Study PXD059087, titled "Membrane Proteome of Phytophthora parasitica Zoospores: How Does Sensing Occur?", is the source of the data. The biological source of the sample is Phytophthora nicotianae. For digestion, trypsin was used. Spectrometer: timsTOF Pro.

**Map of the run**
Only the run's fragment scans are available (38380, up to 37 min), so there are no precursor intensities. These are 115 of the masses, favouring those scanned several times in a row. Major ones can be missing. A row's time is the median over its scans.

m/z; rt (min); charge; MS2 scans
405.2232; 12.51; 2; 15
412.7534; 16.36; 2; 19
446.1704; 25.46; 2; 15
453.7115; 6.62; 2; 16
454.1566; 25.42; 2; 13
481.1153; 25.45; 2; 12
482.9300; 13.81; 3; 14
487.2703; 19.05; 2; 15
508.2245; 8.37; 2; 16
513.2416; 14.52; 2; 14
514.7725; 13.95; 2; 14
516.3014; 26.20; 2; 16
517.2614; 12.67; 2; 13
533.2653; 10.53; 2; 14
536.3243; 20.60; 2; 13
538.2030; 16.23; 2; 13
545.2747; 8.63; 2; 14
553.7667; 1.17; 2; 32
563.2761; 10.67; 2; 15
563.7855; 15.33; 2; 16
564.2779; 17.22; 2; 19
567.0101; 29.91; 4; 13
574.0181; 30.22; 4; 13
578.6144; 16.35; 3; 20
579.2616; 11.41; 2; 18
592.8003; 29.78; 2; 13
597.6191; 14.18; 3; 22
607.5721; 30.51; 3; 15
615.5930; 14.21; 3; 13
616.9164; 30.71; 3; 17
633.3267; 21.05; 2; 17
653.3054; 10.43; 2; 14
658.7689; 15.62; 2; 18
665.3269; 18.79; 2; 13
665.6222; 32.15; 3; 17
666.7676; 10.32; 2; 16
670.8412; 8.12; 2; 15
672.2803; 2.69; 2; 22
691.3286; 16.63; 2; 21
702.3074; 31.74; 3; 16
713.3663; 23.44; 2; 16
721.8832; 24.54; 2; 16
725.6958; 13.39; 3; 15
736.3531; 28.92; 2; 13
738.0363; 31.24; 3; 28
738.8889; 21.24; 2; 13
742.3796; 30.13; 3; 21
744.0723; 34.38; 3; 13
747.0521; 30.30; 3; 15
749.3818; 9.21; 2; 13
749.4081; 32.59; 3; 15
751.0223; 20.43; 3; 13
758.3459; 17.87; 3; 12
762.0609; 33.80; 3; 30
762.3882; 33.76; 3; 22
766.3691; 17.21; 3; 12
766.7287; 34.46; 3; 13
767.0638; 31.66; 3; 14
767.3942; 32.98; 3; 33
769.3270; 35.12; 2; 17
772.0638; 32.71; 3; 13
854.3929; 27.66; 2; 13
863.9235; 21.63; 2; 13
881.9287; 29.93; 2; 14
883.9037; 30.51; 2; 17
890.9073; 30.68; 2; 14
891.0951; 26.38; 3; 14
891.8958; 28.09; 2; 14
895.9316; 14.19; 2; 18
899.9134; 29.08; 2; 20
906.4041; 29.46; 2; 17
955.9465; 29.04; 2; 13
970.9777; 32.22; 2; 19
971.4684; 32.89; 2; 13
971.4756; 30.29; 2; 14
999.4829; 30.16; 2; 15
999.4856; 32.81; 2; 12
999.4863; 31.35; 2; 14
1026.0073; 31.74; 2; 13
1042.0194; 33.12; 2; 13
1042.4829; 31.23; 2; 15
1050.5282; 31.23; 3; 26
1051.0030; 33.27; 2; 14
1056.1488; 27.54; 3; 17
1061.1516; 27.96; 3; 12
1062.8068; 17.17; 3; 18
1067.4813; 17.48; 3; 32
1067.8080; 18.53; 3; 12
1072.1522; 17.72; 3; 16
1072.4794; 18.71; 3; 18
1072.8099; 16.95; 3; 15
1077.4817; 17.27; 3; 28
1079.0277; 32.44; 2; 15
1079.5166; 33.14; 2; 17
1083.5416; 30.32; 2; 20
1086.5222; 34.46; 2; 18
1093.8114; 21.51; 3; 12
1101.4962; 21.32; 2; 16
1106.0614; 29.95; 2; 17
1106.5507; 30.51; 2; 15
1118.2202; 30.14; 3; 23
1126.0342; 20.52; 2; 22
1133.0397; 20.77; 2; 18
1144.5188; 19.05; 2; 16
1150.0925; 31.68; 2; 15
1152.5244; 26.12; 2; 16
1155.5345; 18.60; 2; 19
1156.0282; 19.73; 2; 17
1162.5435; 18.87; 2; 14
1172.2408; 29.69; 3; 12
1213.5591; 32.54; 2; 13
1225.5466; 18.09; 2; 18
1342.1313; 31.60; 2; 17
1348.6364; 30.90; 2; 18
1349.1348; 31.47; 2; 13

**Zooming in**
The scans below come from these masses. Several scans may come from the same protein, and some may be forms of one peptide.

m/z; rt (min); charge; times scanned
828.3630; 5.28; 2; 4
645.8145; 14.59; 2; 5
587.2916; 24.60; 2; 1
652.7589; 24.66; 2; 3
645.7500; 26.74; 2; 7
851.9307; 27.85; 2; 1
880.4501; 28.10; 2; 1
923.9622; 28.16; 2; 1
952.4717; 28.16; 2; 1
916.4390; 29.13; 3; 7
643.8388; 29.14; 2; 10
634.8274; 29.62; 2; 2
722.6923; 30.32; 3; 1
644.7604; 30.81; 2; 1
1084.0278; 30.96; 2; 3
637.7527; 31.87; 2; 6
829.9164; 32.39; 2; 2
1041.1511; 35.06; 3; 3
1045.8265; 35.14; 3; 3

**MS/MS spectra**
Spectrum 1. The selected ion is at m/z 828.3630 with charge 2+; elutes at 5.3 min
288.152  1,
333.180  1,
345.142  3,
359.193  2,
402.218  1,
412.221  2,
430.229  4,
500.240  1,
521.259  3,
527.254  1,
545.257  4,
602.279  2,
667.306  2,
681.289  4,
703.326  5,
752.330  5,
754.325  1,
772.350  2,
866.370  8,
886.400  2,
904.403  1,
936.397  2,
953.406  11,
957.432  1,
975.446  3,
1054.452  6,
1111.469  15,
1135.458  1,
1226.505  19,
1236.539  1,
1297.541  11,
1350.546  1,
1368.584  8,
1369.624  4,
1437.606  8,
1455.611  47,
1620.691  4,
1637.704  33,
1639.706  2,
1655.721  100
Fragment annotation:
  333.18 y3 +DAK
  521.26 y5 +TS
  681.29 y6 +C(+57.02)
  752.33 y7 +A
  866.37 y8 +N
  953.41 y9 +S
  1054.45 y10 +T
  1111.47 y11 +G
  1226.51 y12 +D
  1297.54 y13 +A
  1368.58 y14 +A
  1455.61 y15 +S
  288.15 b3 +TVS
  359.19 b4 +A
  430.23 b5 +A
  545.26 b6 +D
  602.28 b7 +G
  703.33 b8 +T
  904.40 b10 +SN
  975.45 b11 +A
  1135.46 b12 +C(+57.02)
  1236.54 b13 +T
  1350.55 y14-H2O
  1437.61 y15-H2O
  412.22 b5-H2O
  527.25 b6-H2O
  772.35 b9-H2O
  886.40 b10-H2O
  957.43 b11-H2O
  1655.72 precursor
  345.14 internal SAAD
Possible sequences:
1. TVSAADGTSNAC(+57.02)TSDAK (prob. 0.99)
Source protein: Uncharacterized protein (AM587_10004340, A0A0W8CW84)

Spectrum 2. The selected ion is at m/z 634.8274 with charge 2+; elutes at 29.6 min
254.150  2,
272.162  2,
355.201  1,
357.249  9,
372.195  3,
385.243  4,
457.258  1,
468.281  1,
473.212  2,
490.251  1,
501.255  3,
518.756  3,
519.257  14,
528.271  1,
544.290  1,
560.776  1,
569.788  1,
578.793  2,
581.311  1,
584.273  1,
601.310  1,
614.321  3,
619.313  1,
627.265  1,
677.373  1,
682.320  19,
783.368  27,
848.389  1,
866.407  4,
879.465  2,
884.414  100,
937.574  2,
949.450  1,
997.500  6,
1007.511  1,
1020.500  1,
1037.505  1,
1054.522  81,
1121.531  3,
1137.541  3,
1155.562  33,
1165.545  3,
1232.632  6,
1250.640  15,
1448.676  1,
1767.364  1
Fragment annotation:
  519.26 y5
  682.32 y6 +Y
  783.37 y7 +T
  884.41 y8 +T
  997.50 y9 +I
  1054.52 y10 +G
  1155.56 y11 +T
  272.16 b3 +LTG
  385.24 b4 +I
  866.41 y8-H2O
  490.25 y9-H2O(2+)
  518.76 y10-H2O(2+)
  254.15 b3-H2O
  468.28 b5-H2O
  879.47 b8-H2O
  357.25 a4
Possible sequences:
1. LTGITTYFAD(-18.01)GK (prob. 0.85)
Source protein: Uncharacterized protein (AM587_10004340, A0A0W8CW84)

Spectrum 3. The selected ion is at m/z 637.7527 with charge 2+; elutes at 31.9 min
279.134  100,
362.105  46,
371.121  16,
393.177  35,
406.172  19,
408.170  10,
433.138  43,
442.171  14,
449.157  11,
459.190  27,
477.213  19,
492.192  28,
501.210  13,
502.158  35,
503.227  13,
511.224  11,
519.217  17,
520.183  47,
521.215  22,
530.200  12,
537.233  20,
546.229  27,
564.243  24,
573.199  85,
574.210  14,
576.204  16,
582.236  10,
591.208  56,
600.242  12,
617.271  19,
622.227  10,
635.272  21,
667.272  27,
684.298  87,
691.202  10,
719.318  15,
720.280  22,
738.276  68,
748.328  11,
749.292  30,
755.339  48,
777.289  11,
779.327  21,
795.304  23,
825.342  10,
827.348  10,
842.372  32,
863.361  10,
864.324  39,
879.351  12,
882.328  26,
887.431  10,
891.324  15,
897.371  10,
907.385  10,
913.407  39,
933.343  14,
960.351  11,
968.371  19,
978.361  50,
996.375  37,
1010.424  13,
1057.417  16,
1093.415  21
Fragment annotation:
  279.13 y2 +PY
  393.18 y3 +N
  537.23 y5 +GS
  684.30 y6 +F
  755.34 y7 +A
  842.37 y8 +S
  913.41 y9 +A
  362.11 b3 +DDM
  433.14 b4 +A
  591.21 b6 +SA
  738.28 b7 +F
  795.30 b8 +G
  882.33 b9 +S
  996.38 b10 +N
  1093.42 b11 +P
  519.22 y5-H2O
  667.27 y6-NH3
  825.34 y8-NH3
  502.16 b5-H2O
  573.20 b6-H2O
  777.29 b8-H2O
  864.32 b9-H2O
  978.36 b10-H2O
  406.17 internal FGSN
Possible sequences:
1. DDMASAFGSNPY (prob. 0.99)
Source protein: Uncharacterized protein (AM587_10004340, A0A0W8CW84)

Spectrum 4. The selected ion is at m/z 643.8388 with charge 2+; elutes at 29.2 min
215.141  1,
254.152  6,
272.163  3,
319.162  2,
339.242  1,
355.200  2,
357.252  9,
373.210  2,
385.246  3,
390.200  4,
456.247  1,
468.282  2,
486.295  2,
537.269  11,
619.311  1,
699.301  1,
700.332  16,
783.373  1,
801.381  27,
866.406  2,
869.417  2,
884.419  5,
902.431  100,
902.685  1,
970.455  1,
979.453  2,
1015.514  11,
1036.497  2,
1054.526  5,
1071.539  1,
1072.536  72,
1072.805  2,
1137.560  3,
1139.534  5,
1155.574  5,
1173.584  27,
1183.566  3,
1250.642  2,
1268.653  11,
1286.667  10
Relative to scan 2, this peptide measures about 18.02 Da heavier. Shared peaks include scan 2's b3 and b4. Moved by the same mass: that scan's y5 to 537.27, y6 to 700.33, y7 to 801.38, y8 to 902.43, y9 to 1015.51.
Fragment annotation:
  319.16 y3 +DGK
  390.20 y4 +A
  537.27 y5 +F
  700.33 y6 +Y
  801.38 y7 +T
  902.43 y8 +T
  1015.51 y9 +I
  1072.54 y10 +G
  1173.58 y11 +T
  215.14 b2 +LT
  272.16 b3 +G
  385.25 b4 +I
  486.30 b5 +T
  783.37 y7-H2O
  884.42 y8-H2O
  1054.53 y10-H2O
  1155.57 y11-H2O
  254.15 b3-H2O
  468.28 b5-H2O
  357.25 a4
  1286.67 precursor
  373.21 internal TGIT
Possible sequences:
1. LTGITTYFADGK (prob. 0.99)
Source protein: Uncharacterized protein (AM587_10004340, A0A0W8CW84)

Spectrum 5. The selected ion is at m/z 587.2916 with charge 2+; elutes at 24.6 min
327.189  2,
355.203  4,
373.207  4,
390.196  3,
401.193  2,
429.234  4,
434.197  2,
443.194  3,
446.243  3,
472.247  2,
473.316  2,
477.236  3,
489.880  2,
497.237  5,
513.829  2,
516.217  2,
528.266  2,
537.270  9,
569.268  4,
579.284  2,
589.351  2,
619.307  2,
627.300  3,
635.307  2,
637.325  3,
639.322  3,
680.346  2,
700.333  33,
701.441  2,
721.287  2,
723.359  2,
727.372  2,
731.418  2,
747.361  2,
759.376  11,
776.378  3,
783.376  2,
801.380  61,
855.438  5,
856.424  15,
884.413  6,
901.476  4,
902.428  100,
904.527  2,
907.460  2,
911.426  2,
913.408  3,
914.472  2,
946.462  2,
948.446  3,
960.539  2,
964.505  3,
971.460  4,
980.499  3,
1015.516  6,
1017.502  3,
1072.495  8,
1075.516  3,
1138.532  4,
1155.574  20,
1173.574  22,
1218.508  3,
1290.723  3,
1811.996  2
Compared with scan 4, this peptide measures about 113.09 Da lighter. Recurring here: scan 4's y4, y5, y6, y7, y8 and y9. Shifted by that mass: that scan's b5 to 373.21 (b4 here).
Fragment annotation:
  390.20 y4
  537.27 y5 +F
  700.33 y6 +Y
  801.38 y7 +T
  401.19 y7(2+)
  902.43 y8 +T
  1015.52 y9 +I
  373.21 b4
  637.33 b6 +TY
  855.44 b8 +FA
  783.38 y7-H2O
  884.41 y8-H2O
  528.27 y10-NH3(2+)
  355.20 b4-H2O
  619.31 b6-H2O
Possible sequences:
1. TGITTYFADGK (prob. 0.99)
Source protein: Uncharacterized protein (AM587_10004340, A0A0W8CW84)

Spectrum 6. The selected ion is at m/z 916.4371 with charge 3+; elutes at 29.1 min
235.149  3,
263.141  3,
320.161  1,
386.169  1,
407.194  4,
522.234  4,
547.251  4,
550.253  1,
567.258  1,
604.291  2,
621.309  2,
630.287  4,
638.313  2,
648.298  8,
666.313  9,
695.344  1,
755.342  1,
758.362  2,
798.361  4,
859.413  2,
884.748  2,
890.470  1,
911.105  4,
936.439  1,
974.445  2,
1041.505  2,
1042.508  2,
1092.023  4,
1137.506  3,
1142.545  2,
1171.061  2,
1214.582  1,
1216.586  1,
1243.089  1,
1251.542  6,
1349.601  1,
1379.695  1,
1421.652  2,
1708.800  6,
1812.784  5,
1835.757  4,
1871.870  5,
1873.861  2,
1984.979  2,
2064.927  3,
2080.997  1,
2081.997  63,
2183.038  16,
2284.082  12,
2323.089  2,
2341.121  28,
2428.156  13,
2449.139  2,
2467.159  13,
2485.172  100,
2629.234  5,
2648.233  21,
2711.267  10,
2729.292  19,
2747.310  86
Fragment annotation:
  1421.65 y12
  798.36 y14(2+) +SS
  1708.80 y15 +L
  1871.87 y16 +Y
  936.44 y16(2+)
  1984.98 y17 +L
  2082.00 y18 +P
  1041.51 y18(2+)
  2183.04 y19 +T
  1092.02 y19(2+)
  2284.08 y20 +T
  1142.55 y20(2+)
  2341.12 y21 +G
  1171.06 y21(2+)
  2428.16 y22 +S
  1214.58 y22(2+)
  2485.17 y23 +G
  1243.09 y23(2+)
  2648.23 y24 +Y
  263.14 b2 +VY
  320.16 b3 +G
  407.19 b4 +S
  666.31 b7 +GTT
  2064.93 y18-NH3
  2323.09 y21-H2O
  2467.16 y23-H2O
  547.25 b6-H2O
  648.30 b7-H2O
  1216.59 b23-H2O(2+)
  235.15 a2
  2747.31 precursor
Possible sequences:
1. VYGSGTTPLYLSSTVNYDTKTNSC(+47.98)K (prob. 0.35)
Source protein: Uncharacterized protein (AM587_10004340, A0A0W8CW84), if the peptide is right

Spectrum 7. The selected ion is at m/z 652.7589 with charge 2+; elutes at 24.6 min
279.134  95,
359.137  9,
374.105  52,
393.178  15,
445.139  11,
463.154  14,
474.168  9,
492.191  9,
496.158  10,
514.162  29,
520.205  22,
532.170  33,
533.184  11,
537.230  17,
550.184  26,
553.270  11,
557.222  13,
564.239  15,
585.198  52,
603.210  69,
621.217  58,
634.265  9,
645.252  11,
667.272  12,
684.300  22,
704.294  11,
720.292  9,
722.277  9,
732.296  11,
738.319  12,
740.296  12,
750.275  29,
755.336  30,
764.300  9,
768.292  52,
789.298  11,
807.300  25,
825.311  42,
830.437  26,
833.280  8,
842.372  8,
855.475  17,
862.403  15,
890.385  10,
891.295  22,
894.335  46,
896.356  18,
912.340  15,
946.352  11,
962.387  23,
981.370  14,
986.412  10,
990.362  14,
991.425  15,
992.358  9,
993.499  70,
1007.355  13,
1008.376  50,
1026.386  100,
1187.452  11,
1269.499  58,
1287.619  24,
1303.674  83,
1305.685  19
Fragment annotation:
  279.13 y2 +PY
  393.18 y3 +N
  537.23 y5 +GS
  684.30 y6 +F
  755.34 y7 +A
  842.37 y8 +S
  463.15 b4
  550.18 b5 +S
  621.22 b6 +A
  768.29 b7 +F
  825.31 b8 +G
  912.34 b9 +S
  1026.39 b10 +N
  520.21 y5-NH3
  667.27 y6-NH3
  738.32 y7-NH3
  374.11 b3-H2O
  445.14 b4-H2O
  532.17 b5-H2O
  557.22 b6-CH4SO
  603.21 b6-H2O
  704.29 b7-CH4SO
  750.28 b7-H2O
  807.30 b8-H2O
  894.34 b9-H2O
  962.39 b10-CH4SO
  1008.38 b10-H2O
  740.30 a7
Possible sequences:
1. EDM(+15.99)ASAFGSNPY (prob. 0.99)
Source protein: Uncharacterized protein (AM587_10004340, A0A0W8CW84)

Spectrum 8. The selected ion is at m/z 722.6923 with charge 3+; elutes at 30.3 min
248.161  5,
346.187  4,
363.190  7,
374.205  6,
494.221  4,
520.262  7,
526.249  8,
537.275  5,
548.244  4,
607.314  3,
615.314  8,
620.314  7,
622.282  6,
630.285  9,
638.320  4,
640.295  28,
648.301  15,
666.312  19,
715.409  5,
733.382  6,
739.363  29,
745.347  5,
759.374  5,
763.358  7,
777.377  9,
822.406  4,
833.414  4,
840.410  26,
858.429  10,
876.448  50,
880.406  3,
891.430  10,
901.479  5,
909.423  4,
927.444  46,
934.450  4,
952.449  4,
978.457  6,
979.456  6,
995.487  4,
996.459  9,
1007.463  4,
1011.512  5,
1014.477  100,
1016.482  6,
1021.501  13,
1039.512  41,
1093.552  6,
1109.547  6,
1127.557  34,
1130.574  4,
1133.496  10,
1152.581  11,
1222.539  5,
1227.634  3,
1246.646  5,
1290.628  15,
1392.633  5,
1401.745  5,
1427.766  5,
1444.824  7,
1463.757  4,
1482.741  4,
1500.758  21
Fragment annotation:
  248.16 y2 +TK
  363.19 y3 +D
  526.25 y4 +Y
  640.30 y5 +N
  739.36 y6 +V
  840.41 y7 +T
  927.44 y8 +S
  1014.48 y9 +S
  1127.56 y10 +L
  1290.63 y11 +Y
  1500.76 y13 +PL
  666.31 b7
  763.36 b8 +P
  876.45 b9 +L
  1039.51 b10 +Y
  1152.58 b11 +L
  622.28 y5-H2O
  822.41 y7-H2O
  909.42 y8-H2O
  996.46 y9-H2O
  1109.55 y10-H2O
  1482.74 y13-H2O
  648.30 b7-H2O
  745.35 b8-H2O
  858.43 b9-H2O
  1021.50 b10-H2O
  638.32 a7
  1011.51 a10
  374.21 internal PLY
Possible sequences:
1. VYGSGTTPLYLSSTVNYDTK (prob. 0.99)
Source protein: Uncharacterized protein (AM587_10004340, A0A0W8CW84)

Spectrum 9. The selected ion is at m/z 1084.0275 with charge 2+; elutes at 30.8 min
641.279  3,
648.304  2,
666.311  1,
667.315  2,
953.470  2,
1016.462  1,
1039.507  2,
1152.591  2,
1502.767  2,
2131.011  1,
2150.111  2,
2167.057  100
Compared with scan 8, this peptide measures about 0.99 Da heavier. Recurring here: scan 8's b7, b10 and b11. Moved by the same mass: that scan's y5 to 641.28.
Fragment annotation:
  641.28 y5
  666.31 b7
  1039.51 b10 +PLY
  1152.59 b11 +L
  648.30 b7-H2O
  2167.06 precursor
Possible sequences:
1. VYGSGTTPLYLSSTVN(+0.98)YDTK (prob. 0.55)
Source protein: Uncharacterized protein (AM587_10004340, A0A0W8CW84), if the peptide is right

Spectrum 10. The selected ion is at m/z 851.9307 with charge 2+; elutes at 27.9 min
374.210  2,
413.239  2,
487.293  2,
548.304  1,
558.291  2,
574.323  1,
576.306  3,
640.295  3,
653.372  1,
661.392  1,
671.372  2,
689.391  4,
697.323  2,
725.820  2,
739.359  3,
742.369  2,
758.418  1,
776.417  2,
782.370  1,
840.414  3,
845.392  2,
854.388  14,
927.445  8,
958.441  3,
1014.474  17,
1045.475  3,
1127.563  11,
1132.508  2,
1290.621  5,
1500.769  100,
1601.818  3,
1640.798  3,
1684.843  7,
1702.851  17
Compared with scan 8, this peptide measures about 463.21 Da lighter. Shared peaks include scan 8's y5, y6, y7, y8, y9, y10, y11 and y13. Moved by the same mass: scan 8's b9 to 413.24 (b4 here), b10 to 576.31 (b5 here).
Fragment annotation:
  640.30 y5
  739.36 y6 +V
  840.41 y7 +T
  927.45 y8 +S
  1014.47 y9 +S
  1127.56 y10 +L
  1290.62 y11 +Y
  1500.77 y13 +PL
  1601.82 y14 +T
  413.24 b4
  576.31 b5 +Y
  689.39 b6 +L
  776.42 b7 +S
  742.37 y13-NH3(2+)
  558.29 b5-H2O
  671.37 b6-H2O
  758.42 b7-H2O
  661.39 a6
  1702.85 precursor
  374.21 internal PLY
  487.29 internal PLYL
  574.32 internal PLYLS
Possible sequences:
1. TTPLYLSSTVNYDTK (prob. 0.99)
Source protein: Uncharacterized protein (AM587_10004340, A0A0W8CW84)

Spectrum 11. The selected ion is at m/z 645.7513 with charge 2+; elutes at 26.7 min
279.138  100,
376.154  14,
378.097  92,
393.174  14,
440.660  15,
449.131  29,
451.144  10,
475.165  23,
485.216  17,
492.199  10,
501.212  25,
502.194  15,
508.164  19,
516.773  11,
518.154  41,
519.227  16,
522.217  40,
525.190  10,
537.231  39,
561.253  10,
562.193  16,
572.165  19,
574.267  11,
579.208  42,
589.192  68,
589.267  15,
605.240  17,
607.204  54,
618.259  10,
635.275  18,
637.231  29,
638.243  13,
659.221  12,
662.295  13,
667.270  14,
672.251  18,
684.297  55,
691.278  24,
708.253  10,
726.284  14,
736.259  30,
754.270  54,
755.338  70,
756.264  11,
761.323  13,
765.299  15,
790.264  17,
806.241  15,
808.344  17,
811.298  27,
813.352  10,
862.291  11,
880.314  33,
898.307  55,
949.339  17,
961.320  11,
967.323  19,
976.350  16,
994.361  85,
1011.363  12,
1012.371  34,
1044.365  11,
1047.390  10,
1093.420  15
Against scan 3, the neutral mass is about 16.00 Da heavier. Recurring here: scan 3's y2, y3, y5, y6 and y7. Moved by the same mass: scan 3's b3 to 378.10, b4 to 449.13, b6 to 607.20, b7 to 754.27, b8 to 811.30.
Fragment annotation:
  279.14 y2 +PY
  393.17 y3 +N
  537.23 y5 +GS
  684.30 y6 +F
  755.34 y7 +A
  378.10 b3 +DDM(+15.99)
  449.13 b4 +A
  607.20 b6 +SA
  754.27 b7 +F
  811.30 b8 +G
  898.31 b9 +S
  1012.37 b10 +N
  376.15 y3-NH3
  519.23 y5-H2O
  667.27 y6-NH3
  518.15 b5-H2O
  589.19 b6-H2O
  736.26 b7-H2O
  880.31 b9-H2O
  994.36 b10-H2O
  579.21 a6
  637.23 precursor-NH3(2+)
Possible sequences:
1. DDM(+15.99)ASAFGSNPY (prob. 0.99)
Source protein: Uncharacterized protein (AM587_10004340, A0A0W8CW84)

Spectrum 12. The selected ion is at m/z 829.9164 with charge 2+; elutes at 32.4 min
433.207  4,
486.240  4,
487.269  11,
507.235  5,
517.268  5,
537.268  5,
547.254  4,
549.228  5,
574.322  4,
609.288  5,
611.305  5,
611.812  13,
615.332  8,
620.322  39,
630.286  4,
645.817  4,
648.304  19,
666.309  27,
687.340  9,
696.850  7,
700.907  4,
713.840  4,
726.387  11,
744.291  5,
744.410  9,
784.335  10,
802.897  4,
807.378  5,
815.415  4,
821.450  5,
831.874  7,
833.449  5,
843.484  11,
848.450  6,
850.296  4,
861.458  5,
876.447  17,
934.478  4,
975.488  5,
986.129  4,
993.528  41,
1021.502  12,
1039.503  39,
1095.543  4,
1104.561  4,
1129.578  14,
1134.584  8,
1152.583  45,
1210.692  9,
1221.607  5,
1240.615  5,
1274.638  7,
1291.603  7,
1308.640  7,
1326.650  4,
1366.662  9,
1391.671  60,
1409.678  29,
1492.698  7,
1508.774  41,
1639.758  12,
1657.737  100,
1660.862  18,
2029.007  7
Against scan 8, this peptide measures about 507.24 Da lighter. Shared peaks include that scan's b7, b9, b10 and b11. Moved by the same mass: scan 8's y9 to 507.24 (y5 here), y10 to 620.32 (y6 here), y13 to 993.53 (y9 here).
Fragment annotation:
  507.24 y5
  620.32 y6 +L
  993.53 y9 +PLY
  666.31 b7
  876.45 b9 +PL
  1039.50 b10 +Y
  1152.58 b11 +L
  1326.65 b13 +SS
  547.25 b6-H2O
  648.30 b7-H2O
  1021.50 b10-H2O
  1134.58 b11-H2O
  1221.61 b12-H2O
  1308.64 b13-H2O
  1409.68 b14-H2O
  1508.77 b15-H2O
  848.45 a9
  574.32 internal PLYLS
Possible sequences:
1. VYGSGTTPLYLSSTVN (prob. 0.90)
Source protein: Uncharacterized protein (AM587_10004340, A0A0W8CW84)

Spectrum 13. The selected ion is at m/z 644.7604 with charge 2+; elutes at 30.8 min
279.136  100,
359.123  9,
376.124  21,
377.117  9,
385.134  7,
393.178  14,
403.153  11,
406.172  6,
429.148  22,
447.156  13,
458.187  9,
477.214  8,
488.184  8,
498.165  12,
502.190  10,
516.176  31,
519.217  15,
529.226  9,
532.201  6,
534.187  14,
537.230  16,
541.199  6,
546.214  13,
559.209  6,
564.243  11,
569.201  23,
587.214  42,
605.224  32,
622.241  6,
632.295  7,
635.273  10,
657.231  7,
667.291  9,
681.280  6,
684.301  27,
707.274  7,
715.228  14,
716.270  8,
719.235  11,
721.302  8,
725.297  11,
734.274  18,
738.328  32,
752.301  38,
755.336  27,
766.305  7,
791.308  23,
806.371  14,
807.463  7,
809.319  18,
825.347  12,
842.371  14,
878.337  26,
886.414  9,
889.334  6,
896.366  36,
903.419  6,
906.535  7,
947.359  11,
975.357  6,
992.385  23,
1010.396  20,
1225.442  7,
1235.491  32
Relative to scan 7, the neutral mass is about 16.00 Da lighter. Shared peaks include scan 7's y2, y3, y5, y6, y7 and y8. Shifted by that mass: scan 7's b4 to 447.16, b5 to 534.19, b6 to 605.22, b7 to 752.30, b8 to 809.32.
Fragment annotation:
  279.14 y2 +PY
  393.18 y3 +N
  537.23 y5 +GS
  684.30 y6 +F
  755.34 y7 +A
  842.37 y8 +S
  376.12 b3 +EDM
  447.16 b4 +A
  534.19 b5 +S
  605.22 b6 +A
  752.30 b7 +F
  809.32 b8 +G
  1010.40 b10 +SN
  519.22 y5-H2O
  825.35 y8-NH3
  896.37 y9-NH3
  429.15 b4-H2O
  516.18 b5-H2O
  587.21 b6-H2O
  734.27 b7-H2O
  791.31 b8-H2O
  878.34 b9-H2O
  992.39 b10-H2O
  406.17 internal FGSN
Possible sequences:
1. EDMASAFGSNPY (prob. 0.99)
Source protein: Uncharacterized protein (AM587_10004340, A0A0W8CW84)

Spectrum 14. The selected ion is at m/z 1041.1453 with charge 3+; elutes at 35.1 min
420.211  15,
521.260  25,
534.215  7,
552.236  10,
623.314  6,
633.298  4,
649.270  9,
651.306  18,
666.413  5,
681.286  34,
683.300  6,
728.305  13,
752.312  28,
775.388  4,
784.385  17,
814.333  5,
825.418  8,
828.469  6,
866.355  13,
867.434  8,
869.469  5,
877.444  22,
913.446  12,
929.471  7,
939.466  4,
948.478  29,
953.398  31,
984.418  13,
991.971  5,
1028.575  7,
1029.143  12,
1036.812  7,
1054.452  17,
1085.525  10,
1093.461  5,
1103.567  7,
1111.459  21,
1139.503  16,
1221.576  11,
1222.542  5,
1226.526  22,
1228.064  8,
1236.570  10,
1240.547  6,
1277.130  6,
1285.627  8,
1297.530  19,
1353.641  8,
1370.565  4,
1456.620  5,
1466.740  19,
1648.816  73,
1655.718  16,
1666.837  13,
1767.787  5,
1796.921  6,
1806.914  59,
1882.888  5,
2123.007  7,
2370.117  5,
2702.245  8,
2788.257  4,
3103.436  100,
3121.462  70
Relative to scan 1, the neutral mass is about 1465.70 Da heavier. The peaks in common include scan 1's y5, y6, y7, y8, y9, y10, y11 and y13. Shifted by that mass: scan 1's b10 to 2370.12 (b24 here), b13 to 2702.25 (b27 here).
Fragment annotation:
  420.21 y4
  521.26 y5 +T
  681.29 y6 +C(+57.02)
  752.31 y7 +A
  866.36 y8 +N
  953.40 y9 +S
  1054.45 y10 +T
  1111.46 y11 +G
  1297.53 y13 +AD
  649.27 y13(2+)
  728.31 y15(2+) +SA
  1655.72 y17 +TV
  991.97 y20(2+) +TLL
  1285.63 y26(2+)
  552.24 b5
  651.31 b6 +V
  1139.50 b11
  1240.55 b12 +T
  1353.64 b13 +L
  1466.74 b14 +L
  1666.84 b16 +TV
  2370.12 b24
  2702.25 b27 +AC(+57.02)T
  1093.46 y11-H2O
  534.22 b5-H2O
  633.30 b6-H2O
  1222.54 b12-H2O
  1648.82 b16-H2O
  1806.91 b18-H2O
Possible sequences:
1. TYTDAVC(+57.02)TAGVTLLTVSAADGTSNAC(+57.02)TSDAK (prob. 0.99)
Source protein: Uncharacterized protein (AM587_10004340, A0A0W8CW84)

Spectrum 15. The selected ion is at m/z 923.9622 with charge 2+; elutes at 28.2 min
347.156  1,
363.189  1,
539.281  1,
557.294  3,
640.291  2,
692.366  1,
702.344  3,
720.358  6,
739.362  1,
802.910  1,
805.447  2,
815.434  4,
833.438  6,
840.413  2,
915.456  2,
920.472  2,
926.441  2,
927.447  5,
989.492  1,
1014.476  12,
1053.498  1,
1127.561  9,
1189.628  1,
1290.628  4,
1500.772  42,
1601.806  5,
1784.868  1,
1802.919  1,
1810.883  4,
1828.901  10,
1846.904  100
Compared with scan 10, the neutral mass is about 144.06 Da heavier. The peaks in common include scan 10's y6, y7, y8, y9, y10, y11, y13 and y14. Shifted by that mass: that scan's b4 to 557.29 (b6 here), b5 to 720.36 (b7 here), b6 to 833.44 (b8 here), b7 to 920.47 (b9 here).
Fragment annotation:
  363.19 y3 +DTK
  640.29 y5 +NY
  739.36 y6 +V
  840.41 y7 +T
  927.45 y8 +S
  1014.48 y9 +S
  1127.56 y10 +L
  1290.63 y11 +Y
  1500.77 y13 +PL
  1601.81 y14 +T
  347.16 b4
  557.29 b6 +PL
  720.36 b7 +Y
  833.44 b8 +L
  920.47 b9 +S
  539.28 b6-H2O
  815.43 b8-H2O
  989.49 b10-H2O
  1189.63 b12-H2O
  692.37 a7
  805.45 a8
  915.46 precursor-NH3(2+)
  1846.90 precursor
Possible sequences:
1. SGTTPLYLSSTVNYDTK (prob. 0.99)
Source protein: Uncharacterized protein (AM587_10004340, A0A0W8CW84)

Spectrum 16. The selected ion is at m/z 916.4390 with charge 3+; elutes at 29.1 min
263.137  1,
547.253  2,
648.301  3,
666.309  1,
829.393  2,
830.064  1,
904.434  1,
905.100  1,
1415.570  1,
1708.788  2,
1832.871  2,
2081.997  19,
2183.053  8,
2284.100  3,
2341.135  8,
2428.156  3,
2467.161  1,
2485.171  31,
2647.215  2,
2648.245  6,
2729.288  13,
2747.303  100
Fragment annotation:
  829.39 y7
  1708.79 y15
  2082.00 y18 +PLY
  2183.05 y19 +T
  2284.10 y20 +T
  2341.14 y21 +G
  2428.16 y22 +S
  2485.17 y23 +G
  2648.25 y24 +Y
  666.31 b7
  2467.16 y23-H2O
  547.25 b6-H2O
  648.30 b7-H2O
  2747.30 precursor
Possible sequences:
1. VYGSGTTPLYLSSTVNYDTKTNSC(+47.98)K (prob. 0.35)
Source protein: Uncharacterized protein (AM587_10004340, A0A0W8CW84), if the peptide is right

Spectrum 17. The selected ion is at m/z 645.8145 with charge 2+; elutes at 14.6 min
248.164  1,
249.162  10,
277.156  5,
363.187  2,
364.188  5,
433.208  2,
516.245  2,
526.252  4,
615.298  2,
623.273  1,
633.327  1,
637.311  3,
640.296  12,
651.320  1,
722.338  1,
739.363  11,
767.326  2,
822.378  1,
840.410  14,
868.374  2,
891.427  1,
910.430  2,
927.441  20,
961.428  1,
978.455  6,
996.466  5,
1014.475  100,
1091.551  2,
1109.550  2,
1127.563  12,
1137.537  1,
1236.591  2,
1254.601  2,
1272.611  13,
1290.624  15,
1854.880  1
Against scan 10, the neutral mass is about 412.23 Da lighter. Shared peaks include that scan's y5, y6, y7, y8, y9 and y10. Shifted by that mass: scan 10's b6 to 277.16 (b2 here), b7 to 364.19 (b3 here).
Fragment annotation:
  248.16 y2 +TK
  363.19 y3 +D
  526.25 y4 +Y
  640.30 y5 +N
  739.36 y6 +V
  840.41 y7 +T
  927.44 y8 +S
  1014.48 y9 +S
  1127.56 y10 +L
  277.16 b2 +YL
  364.19 b3 +S
  623.27 y5-NH3
  722.34 y6-NH3
  996.47 y9-H2O
  1109.55 y10-H2O
  433.21 b4-H2O
  633.33 b6-H2O
  910.43 b8-H2O
  249.16 a2
  637.31 precursor-NH3(2+)
  1290.62 precursor
Possible sequences:
1. YLSSTVNYDTK (prob. 0.99)
Source protein: Uncharacterized protein (AM587_10004340, A0A0W8CW84)

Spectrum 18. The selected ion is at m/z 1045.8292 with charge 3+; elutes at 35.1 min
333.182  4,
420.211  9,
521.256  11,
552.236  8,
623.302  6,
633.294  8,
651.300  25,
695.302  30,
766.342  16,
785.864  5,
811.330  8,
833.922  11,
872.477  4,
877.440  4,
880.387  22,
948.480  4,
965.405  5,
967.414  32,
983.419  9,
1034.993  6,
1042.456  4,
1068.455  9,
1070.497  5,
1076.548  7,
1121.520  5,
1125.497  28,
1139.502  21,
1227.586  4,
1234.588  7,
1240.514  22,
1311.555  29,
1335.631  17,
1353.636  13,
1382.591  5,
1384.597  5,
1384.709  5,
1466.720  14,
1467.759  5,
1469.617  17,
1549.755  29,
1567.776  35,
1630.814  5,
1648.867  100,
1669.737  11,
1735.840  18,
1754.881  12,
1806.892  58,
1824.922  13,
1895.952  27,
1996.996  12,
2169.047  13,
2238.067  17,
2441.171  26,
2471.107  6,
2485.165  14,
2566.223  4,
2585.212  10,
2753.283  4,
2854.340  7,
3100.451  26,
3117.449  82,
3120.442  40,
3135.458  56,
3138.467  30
Compared with scan 14, the neutral mass is about 14.05 Da heavier. Recurring here: scan 14's b5, b6, b11, b13, b14, y4 and y5. Shifted by that mass: scan 14's y8 to 880.39, y11 to 1125.50, y13 to 1311.56, y17 to 1669.74.
Fragment annotation:
  333.18 y3 +DAK
  420.21 y4 +S
  521.26 y5 +T
  695.30 y6 +C(+71.04)
  766.34 y7 +A
  880.39 y8 +N
  967.41 y9 +S
  1068.46 y10 +T
  1125.50 y11 +G
  1240.51 y12 +D
  1311.56 y13 +A
  1382.59 y14 +A
  1469.62 y15 +S
  1669.74 y17 +TV
  2485.17 y25
  552.24 b5
  651.30 b6 +V
  811.33 b7 +C(+57.02)
  983.42 b9 +TA
  1139.50 b11 +GV
  1353.64 b13 +TL
  1466.72 b14 +L
  1567.78 b15 +T
  1824.92 b18 +VSA
  1895.95 b19 +A
  2169.05 b22 +DGT
  2441.17 b25 +SNA
  1234.59 y25-NH3(2+)
  2566.22 y26-H2O
  2753.28 y28-NH3
  2854.34 y29-NH3
  633.29 b6-H2O
  965.41 b9-H2O
  1335.63 b13-H2O
  1549.76 b15-H2O
  1735.84 b17-H2O
  1806.89 b18-H2O
  2238.07 b23-H2O
  623.30 a6
  3135.46 precursor
Possible sequences:
1. TYTDAVC(+57.02)TAGVTLLTVSAADGTSNAC(+71.04)TSDAK (prob. 0.90)
Source protein: Uncharacterized protein (AM587_10004340, A0A0W8CW84)

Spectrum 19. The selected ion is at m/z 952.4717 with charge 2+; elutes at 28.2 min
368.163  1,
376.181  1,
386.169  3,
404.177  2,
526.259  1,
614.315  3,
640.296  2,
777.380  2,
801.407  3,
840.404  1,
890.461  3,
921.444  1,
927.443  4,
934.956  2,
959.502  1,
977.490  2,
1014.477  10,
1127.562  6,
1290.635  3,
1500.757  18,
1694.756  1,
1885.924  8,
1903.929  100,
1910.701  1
Compared with scan 15, the neutral mass is about 57.02 Da heavier. The peaks in common include scan 15's y5, y7, y8, y9, y10, y11 and y13. Shifted by that mass: scan 15's b4 to 404.18 (b5 here), b6 to 614.32 (b7 here), b7 to 777.38 (b8 here), b8 to 890.46 (b9 here), b9 to 977.49 (b10 here).
Fragment annotation:
  526.26 y4
  640.30 y5 +N
  840.40 y7 +TV
  927.44 y8 +S
  1014.48 y9 +S
  1127.56 y10 +L
  1290.64 y11 +Y
  1500.76 y13 +PL
  801.41 y14(2+) +T
  404.18 b5
  614.32 b7 +PL
  777.38 b8 +Y
  890.46 b9 +L
  977.49 b10 +S
  386.17 b5-H2O
  376.18 a5
  1903.93 precursor
Possible sequences:
1. GSGTTPLYLSSTVNYDTK (prob. 0.99)
Source protein: Uncharacterized protein (AM587_10004340, A0A0W8CW84)

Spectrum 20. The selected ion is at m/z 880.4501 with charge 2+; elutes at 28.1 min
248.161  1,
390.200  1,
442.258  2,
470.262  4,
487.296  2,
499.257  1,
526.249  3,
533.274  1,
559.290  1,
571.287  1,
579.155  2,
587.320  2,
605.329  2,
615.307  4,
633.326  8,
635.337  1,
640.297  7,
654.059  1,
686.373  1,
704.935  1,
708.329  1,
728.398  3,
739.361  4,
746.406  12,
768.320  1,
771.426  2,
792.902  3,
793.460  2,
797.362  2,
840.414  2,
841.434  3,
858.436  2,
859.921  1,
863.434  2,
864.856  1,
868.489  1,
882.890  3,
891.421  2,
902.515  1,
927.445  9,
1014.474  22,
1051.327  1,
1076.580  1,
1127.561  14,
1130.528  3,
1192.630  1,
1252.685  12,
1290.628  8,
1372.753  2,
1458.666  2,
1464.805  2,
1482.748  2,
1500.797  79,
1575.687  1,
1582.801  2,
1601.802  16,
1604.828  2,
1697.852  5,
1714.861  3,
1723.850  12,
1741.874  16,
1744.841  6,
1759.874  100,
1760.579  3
Against scan 10, this peptide measures about 57.04 Da heavier. Recurring here: that scan's y5, y6, y7, y8, y9, y10, y11 and y14.
Fragment annotation:
  248.16 y2 +TK
  526.25 y4 +YD
  640.30 y5 +N
  739.36 y6 +V
  840.41 y7 +T
  927.45 y8 +S
  1014.47 y9 +S
  1127.56 y10 +L
  1290.63 y11 +Y
  1601.80 y14 +TPL
  470.26 b5
  633.33 b6 +Y
  746.41 b7 +L
  1482.75 y13-H2O
  792.90 y14-NH3(2+)
  615.31 b6-H2O
  728.40 b7-H2O
  605.33 a6
  1759.87 precursor
  487.30 internal PLYL
Possible sequences:
1. GTTPLYLSSTVNYDTK (prob. 0.99)
Source protein: Uncharacterized protein (AM587_10004340, A0A0W8CW84)

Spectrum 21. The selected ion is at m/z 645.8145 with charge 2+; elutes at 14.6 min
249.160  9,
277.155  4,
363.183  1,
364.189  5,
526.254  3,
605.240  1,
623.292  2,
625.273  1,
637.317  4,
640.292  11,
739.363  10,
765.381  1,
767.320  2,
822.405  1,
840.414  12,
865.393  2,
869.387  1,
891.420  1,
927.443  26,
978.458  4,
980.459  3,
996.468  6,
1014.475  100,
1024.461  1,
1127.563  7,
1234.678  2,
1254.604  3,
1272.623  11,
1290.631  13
Same precursor as scan 17 and at about the same time. Shared peaks include scan 17's y3, y4, y5, y6, y7, y8, y9 and y10.
Fragment annotation:
  363.18 y3 +DTK
  526.25 y4 +Y
  640.29 y5 +N
  739.36 y6 +V
  840.41 y7 +T
  927.44 y8 +S
  1014.48 y9 +S
  1127.56 y10 +L
  277.16 b2 +YL
  364.19 b3 +S
  765.38 b7
  822.41 y7-H2O
  996.47 y9-H2O
  249.16 a2
  1290.63 precursor
Possible sequences:
1. YLSSTVNYDTK (prob. 0.99)
Source protein: Uncharacterized protein (AM587_10004340, A0A0W8CW84)

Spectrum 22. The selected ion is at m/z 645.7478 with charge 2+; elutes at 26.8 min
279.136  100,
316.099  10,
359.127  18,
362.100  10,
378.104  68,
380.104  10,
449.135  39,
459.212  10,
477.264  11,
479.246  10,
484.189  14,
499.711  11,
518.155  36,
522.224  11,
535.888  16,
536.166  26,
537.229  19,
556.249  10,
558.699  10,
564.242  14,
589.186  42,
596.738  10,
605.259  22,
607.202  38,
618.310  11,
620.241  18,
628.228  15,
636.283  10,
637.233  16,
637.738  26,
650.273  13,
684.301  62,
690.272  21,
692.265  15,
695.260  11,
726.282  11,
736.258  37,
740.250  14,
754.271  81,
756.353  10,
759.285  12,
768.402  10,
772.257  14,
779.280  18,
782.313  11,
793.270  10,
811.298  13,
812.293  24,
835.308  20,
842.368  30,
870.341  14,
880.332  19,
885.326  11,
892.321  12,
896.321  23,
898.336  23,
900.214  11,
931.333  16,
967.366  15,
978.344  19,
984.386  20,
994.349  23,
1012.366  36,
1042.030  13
The same precursor as scan 11 and at about the same time. The peaks in common include scan 11's b4, b6, b7, b8, b10, y2, y5 and y6.
Fragment annotation:
  279.14 y2 +PY
  537.23 y5 +GSN
  684.30 y6 +F
  842.37 y8 +SA
  378.10 b3 +DDM(+15.99)
  449.14 b4 +A
  536.17 b5 +S
  607.20 b6 +A
  754.27 b7 +F
  811.30 b8 +G
  898.34 b9 +S
  1012.37 b10 +N
  518.16 b5-H2O
  589.19 b6-H2O
  690.27 b7-CH4SO
  736.26 b7-H2O
  793.27 b8-H2O
  994.35 b10-H2O
  726.28 a7
  637.23 precursor-NH3(2+)
Possible sequences:
1. DDM(+15.99)ASAFGSNPY (prob. 0.99)
Source protein: Uncharacterized protein (AM587_10004340, A0A0W8CW84)

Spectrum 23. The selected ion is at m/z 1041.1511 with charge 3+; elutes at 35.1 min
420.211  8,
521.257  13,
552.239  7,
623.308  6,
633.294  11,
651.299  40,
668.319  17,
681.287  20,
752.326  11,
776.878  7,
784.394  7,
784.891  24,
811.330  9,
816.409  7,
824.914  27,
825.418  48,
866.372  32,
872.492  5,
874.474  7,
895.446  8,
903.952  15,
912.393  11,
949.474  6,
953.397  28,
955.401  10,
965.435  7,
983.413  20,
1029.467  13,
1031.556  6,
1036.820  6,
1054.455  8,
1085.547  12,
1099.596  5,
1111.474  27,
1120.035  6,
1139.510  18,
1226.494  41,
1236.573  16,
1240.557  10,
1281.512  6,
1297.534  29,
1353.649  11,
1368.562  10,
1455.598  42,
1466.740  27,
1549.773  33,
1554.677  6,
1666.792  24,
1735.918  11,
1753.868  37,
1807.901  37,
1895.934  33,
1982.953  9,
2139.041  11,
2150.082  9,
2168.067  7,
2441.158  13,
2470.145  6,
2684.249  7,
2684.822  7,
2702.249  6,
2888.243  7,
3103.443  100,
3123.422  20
The same precursor as scan 14 and at about the same time. The peaks in common include that scan's y5, y6, y7, y8, y9, y10, y11 and y13.
Fragment annotation:
  420.21 y4
  521.26 y5 +T
  681.29 y6 +C(+57.02)
  752.33 y7 +A
  866.37 y8 +N
  953.40 y9 +S
  1054.46 y10 +T
  1111.47 y11 +G
  1226.49 y12 +D
  1297.53 y13 +A
  1368.56 y14 +A
  1455.60 y15 +S
  1554.68 y16 +V
  1982.95 y20
  2139.04 y22 +GV
  552.24 b5
  651.30 b6 +V
  811.33 b7 +C(+57.02)
  912.39 b8 +T
  983.41 b9 +A
  1139.51 b11 +GV
  1240.56 b12 +T
  1353.65 b13 +L
  1466.74 b14 +L
  1753.87 b17 +TVS
  1895.93 b19 +AA
  2441.16 b25
  2702.25 b27 +C(+57.02)T
  633.29 b6-H2O
  1549.77 b15-H2O
  2684.25 b27-H2O
  623.31 a6
Possible sequences:
1. TYTDAVC(+57.02)TAGVTLLTVSAADGTSNAC(+57.02)TSDAK (prob. 0.99)
Source protein: Uncharacterized protein (AM587_10004340, A0A0W8CW84)

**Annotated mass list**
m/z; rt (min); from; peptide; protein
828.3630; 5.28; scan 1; TVSAADGTSNAC(+57.02)TSDAK; Uncharacterized protein (A0A0W8CW84)
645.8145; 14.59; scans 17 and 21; YLSSTVNYDTK; Uncharacterized protein (A0A0W8CW84)
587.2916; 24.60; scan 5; TGITTYFADGK; Uncharacterized protein (A0A0W8CW84)
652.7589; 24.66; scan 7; EDM(+15.99)ASAFGSNPY; Uncharacterized protein (A0A0W8CW84)
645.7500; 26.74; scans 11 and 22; DDM(+15.99)ASAFGSNPY; Uncharacterized protein (A0A0W8CW84)
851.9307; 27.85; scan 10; TTPLYLSSTVNYDTK; Uncharacterized protein (A0A0W8CW84)
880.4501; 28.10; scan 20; GTTPLYLSSTVNYDTK; Uncharacterized protein (A0A0W8CW84)
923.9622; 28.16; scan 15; SGTTPLYLSSTVNYDTK; Uncharacterized protein (A0A0W8CW84)
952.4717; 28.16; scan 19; GSGTTPLYLSSTVNYDTK; Uncharacterized protein (A0A0W8CW84)
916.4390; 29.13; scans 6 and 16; VYGSGTTPLYLSSTVNYDTKTNSC(+47.98)K (only a guess); Uncharacterized protein (A0A0W8CW84), if the peptide is right
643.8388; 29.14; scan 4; LTGITTYFADGK; Uncharacterized protein (A0A0W8CW84)
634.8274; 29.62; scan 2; LTGITTYFAD(-18.01)GK; Uncharacterized protein (A0A0W8CW84)
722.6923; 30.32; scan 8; VYGSGTTPLYLSSTVNYDTK; Uncharacterized protein (A0A0W8CW84)
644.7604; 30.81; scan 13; EDMASAFGSNPY; Uncharacterized protein (A0A0W8CW84)
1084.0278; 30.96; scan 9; VYGSGTTPLYLSSTVN(+0.98)YDTK (uncertain); Uncharacterized protein (A0A0W8CW84), if the peptide is right
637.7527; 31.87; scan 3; DDMASAFGSNPY; Uncharacterized protein (A0A0W8CW84)
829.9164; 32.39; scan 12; VYGSGTTPLYLSSTVN; Uncharacterized protein (A0A0W8CW84)
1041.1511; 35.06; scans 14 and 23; TYTDAVC(+57.02)TAGVTLLTVSAADGTSNAC(+57.02)TSDAK; Uncharacterized protein (A0A0W8CW84)
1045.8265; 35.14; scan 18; TYTDAVC(+57.02)TAGVTLLTVSAADGTSNAC(+71.04)TSDAK; Uncharacterized protein (A0A0W8CW84)

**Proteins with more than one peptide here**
- Scans 1, 2, 3, 4, 5, 7, 8, 10, 11, 12, 13, 14, 15, 17, 18, 19, 20, 21, 22 and 23: 13 peptides of Uncharacterized protein (AM587_10004340, A0A0W8CW84). These scans cover residues 1877-1888, 1905-1916, 1940-1990 and 2038-2049 of its 3014 residues. Scans 6, 9 and 16 may belong here too.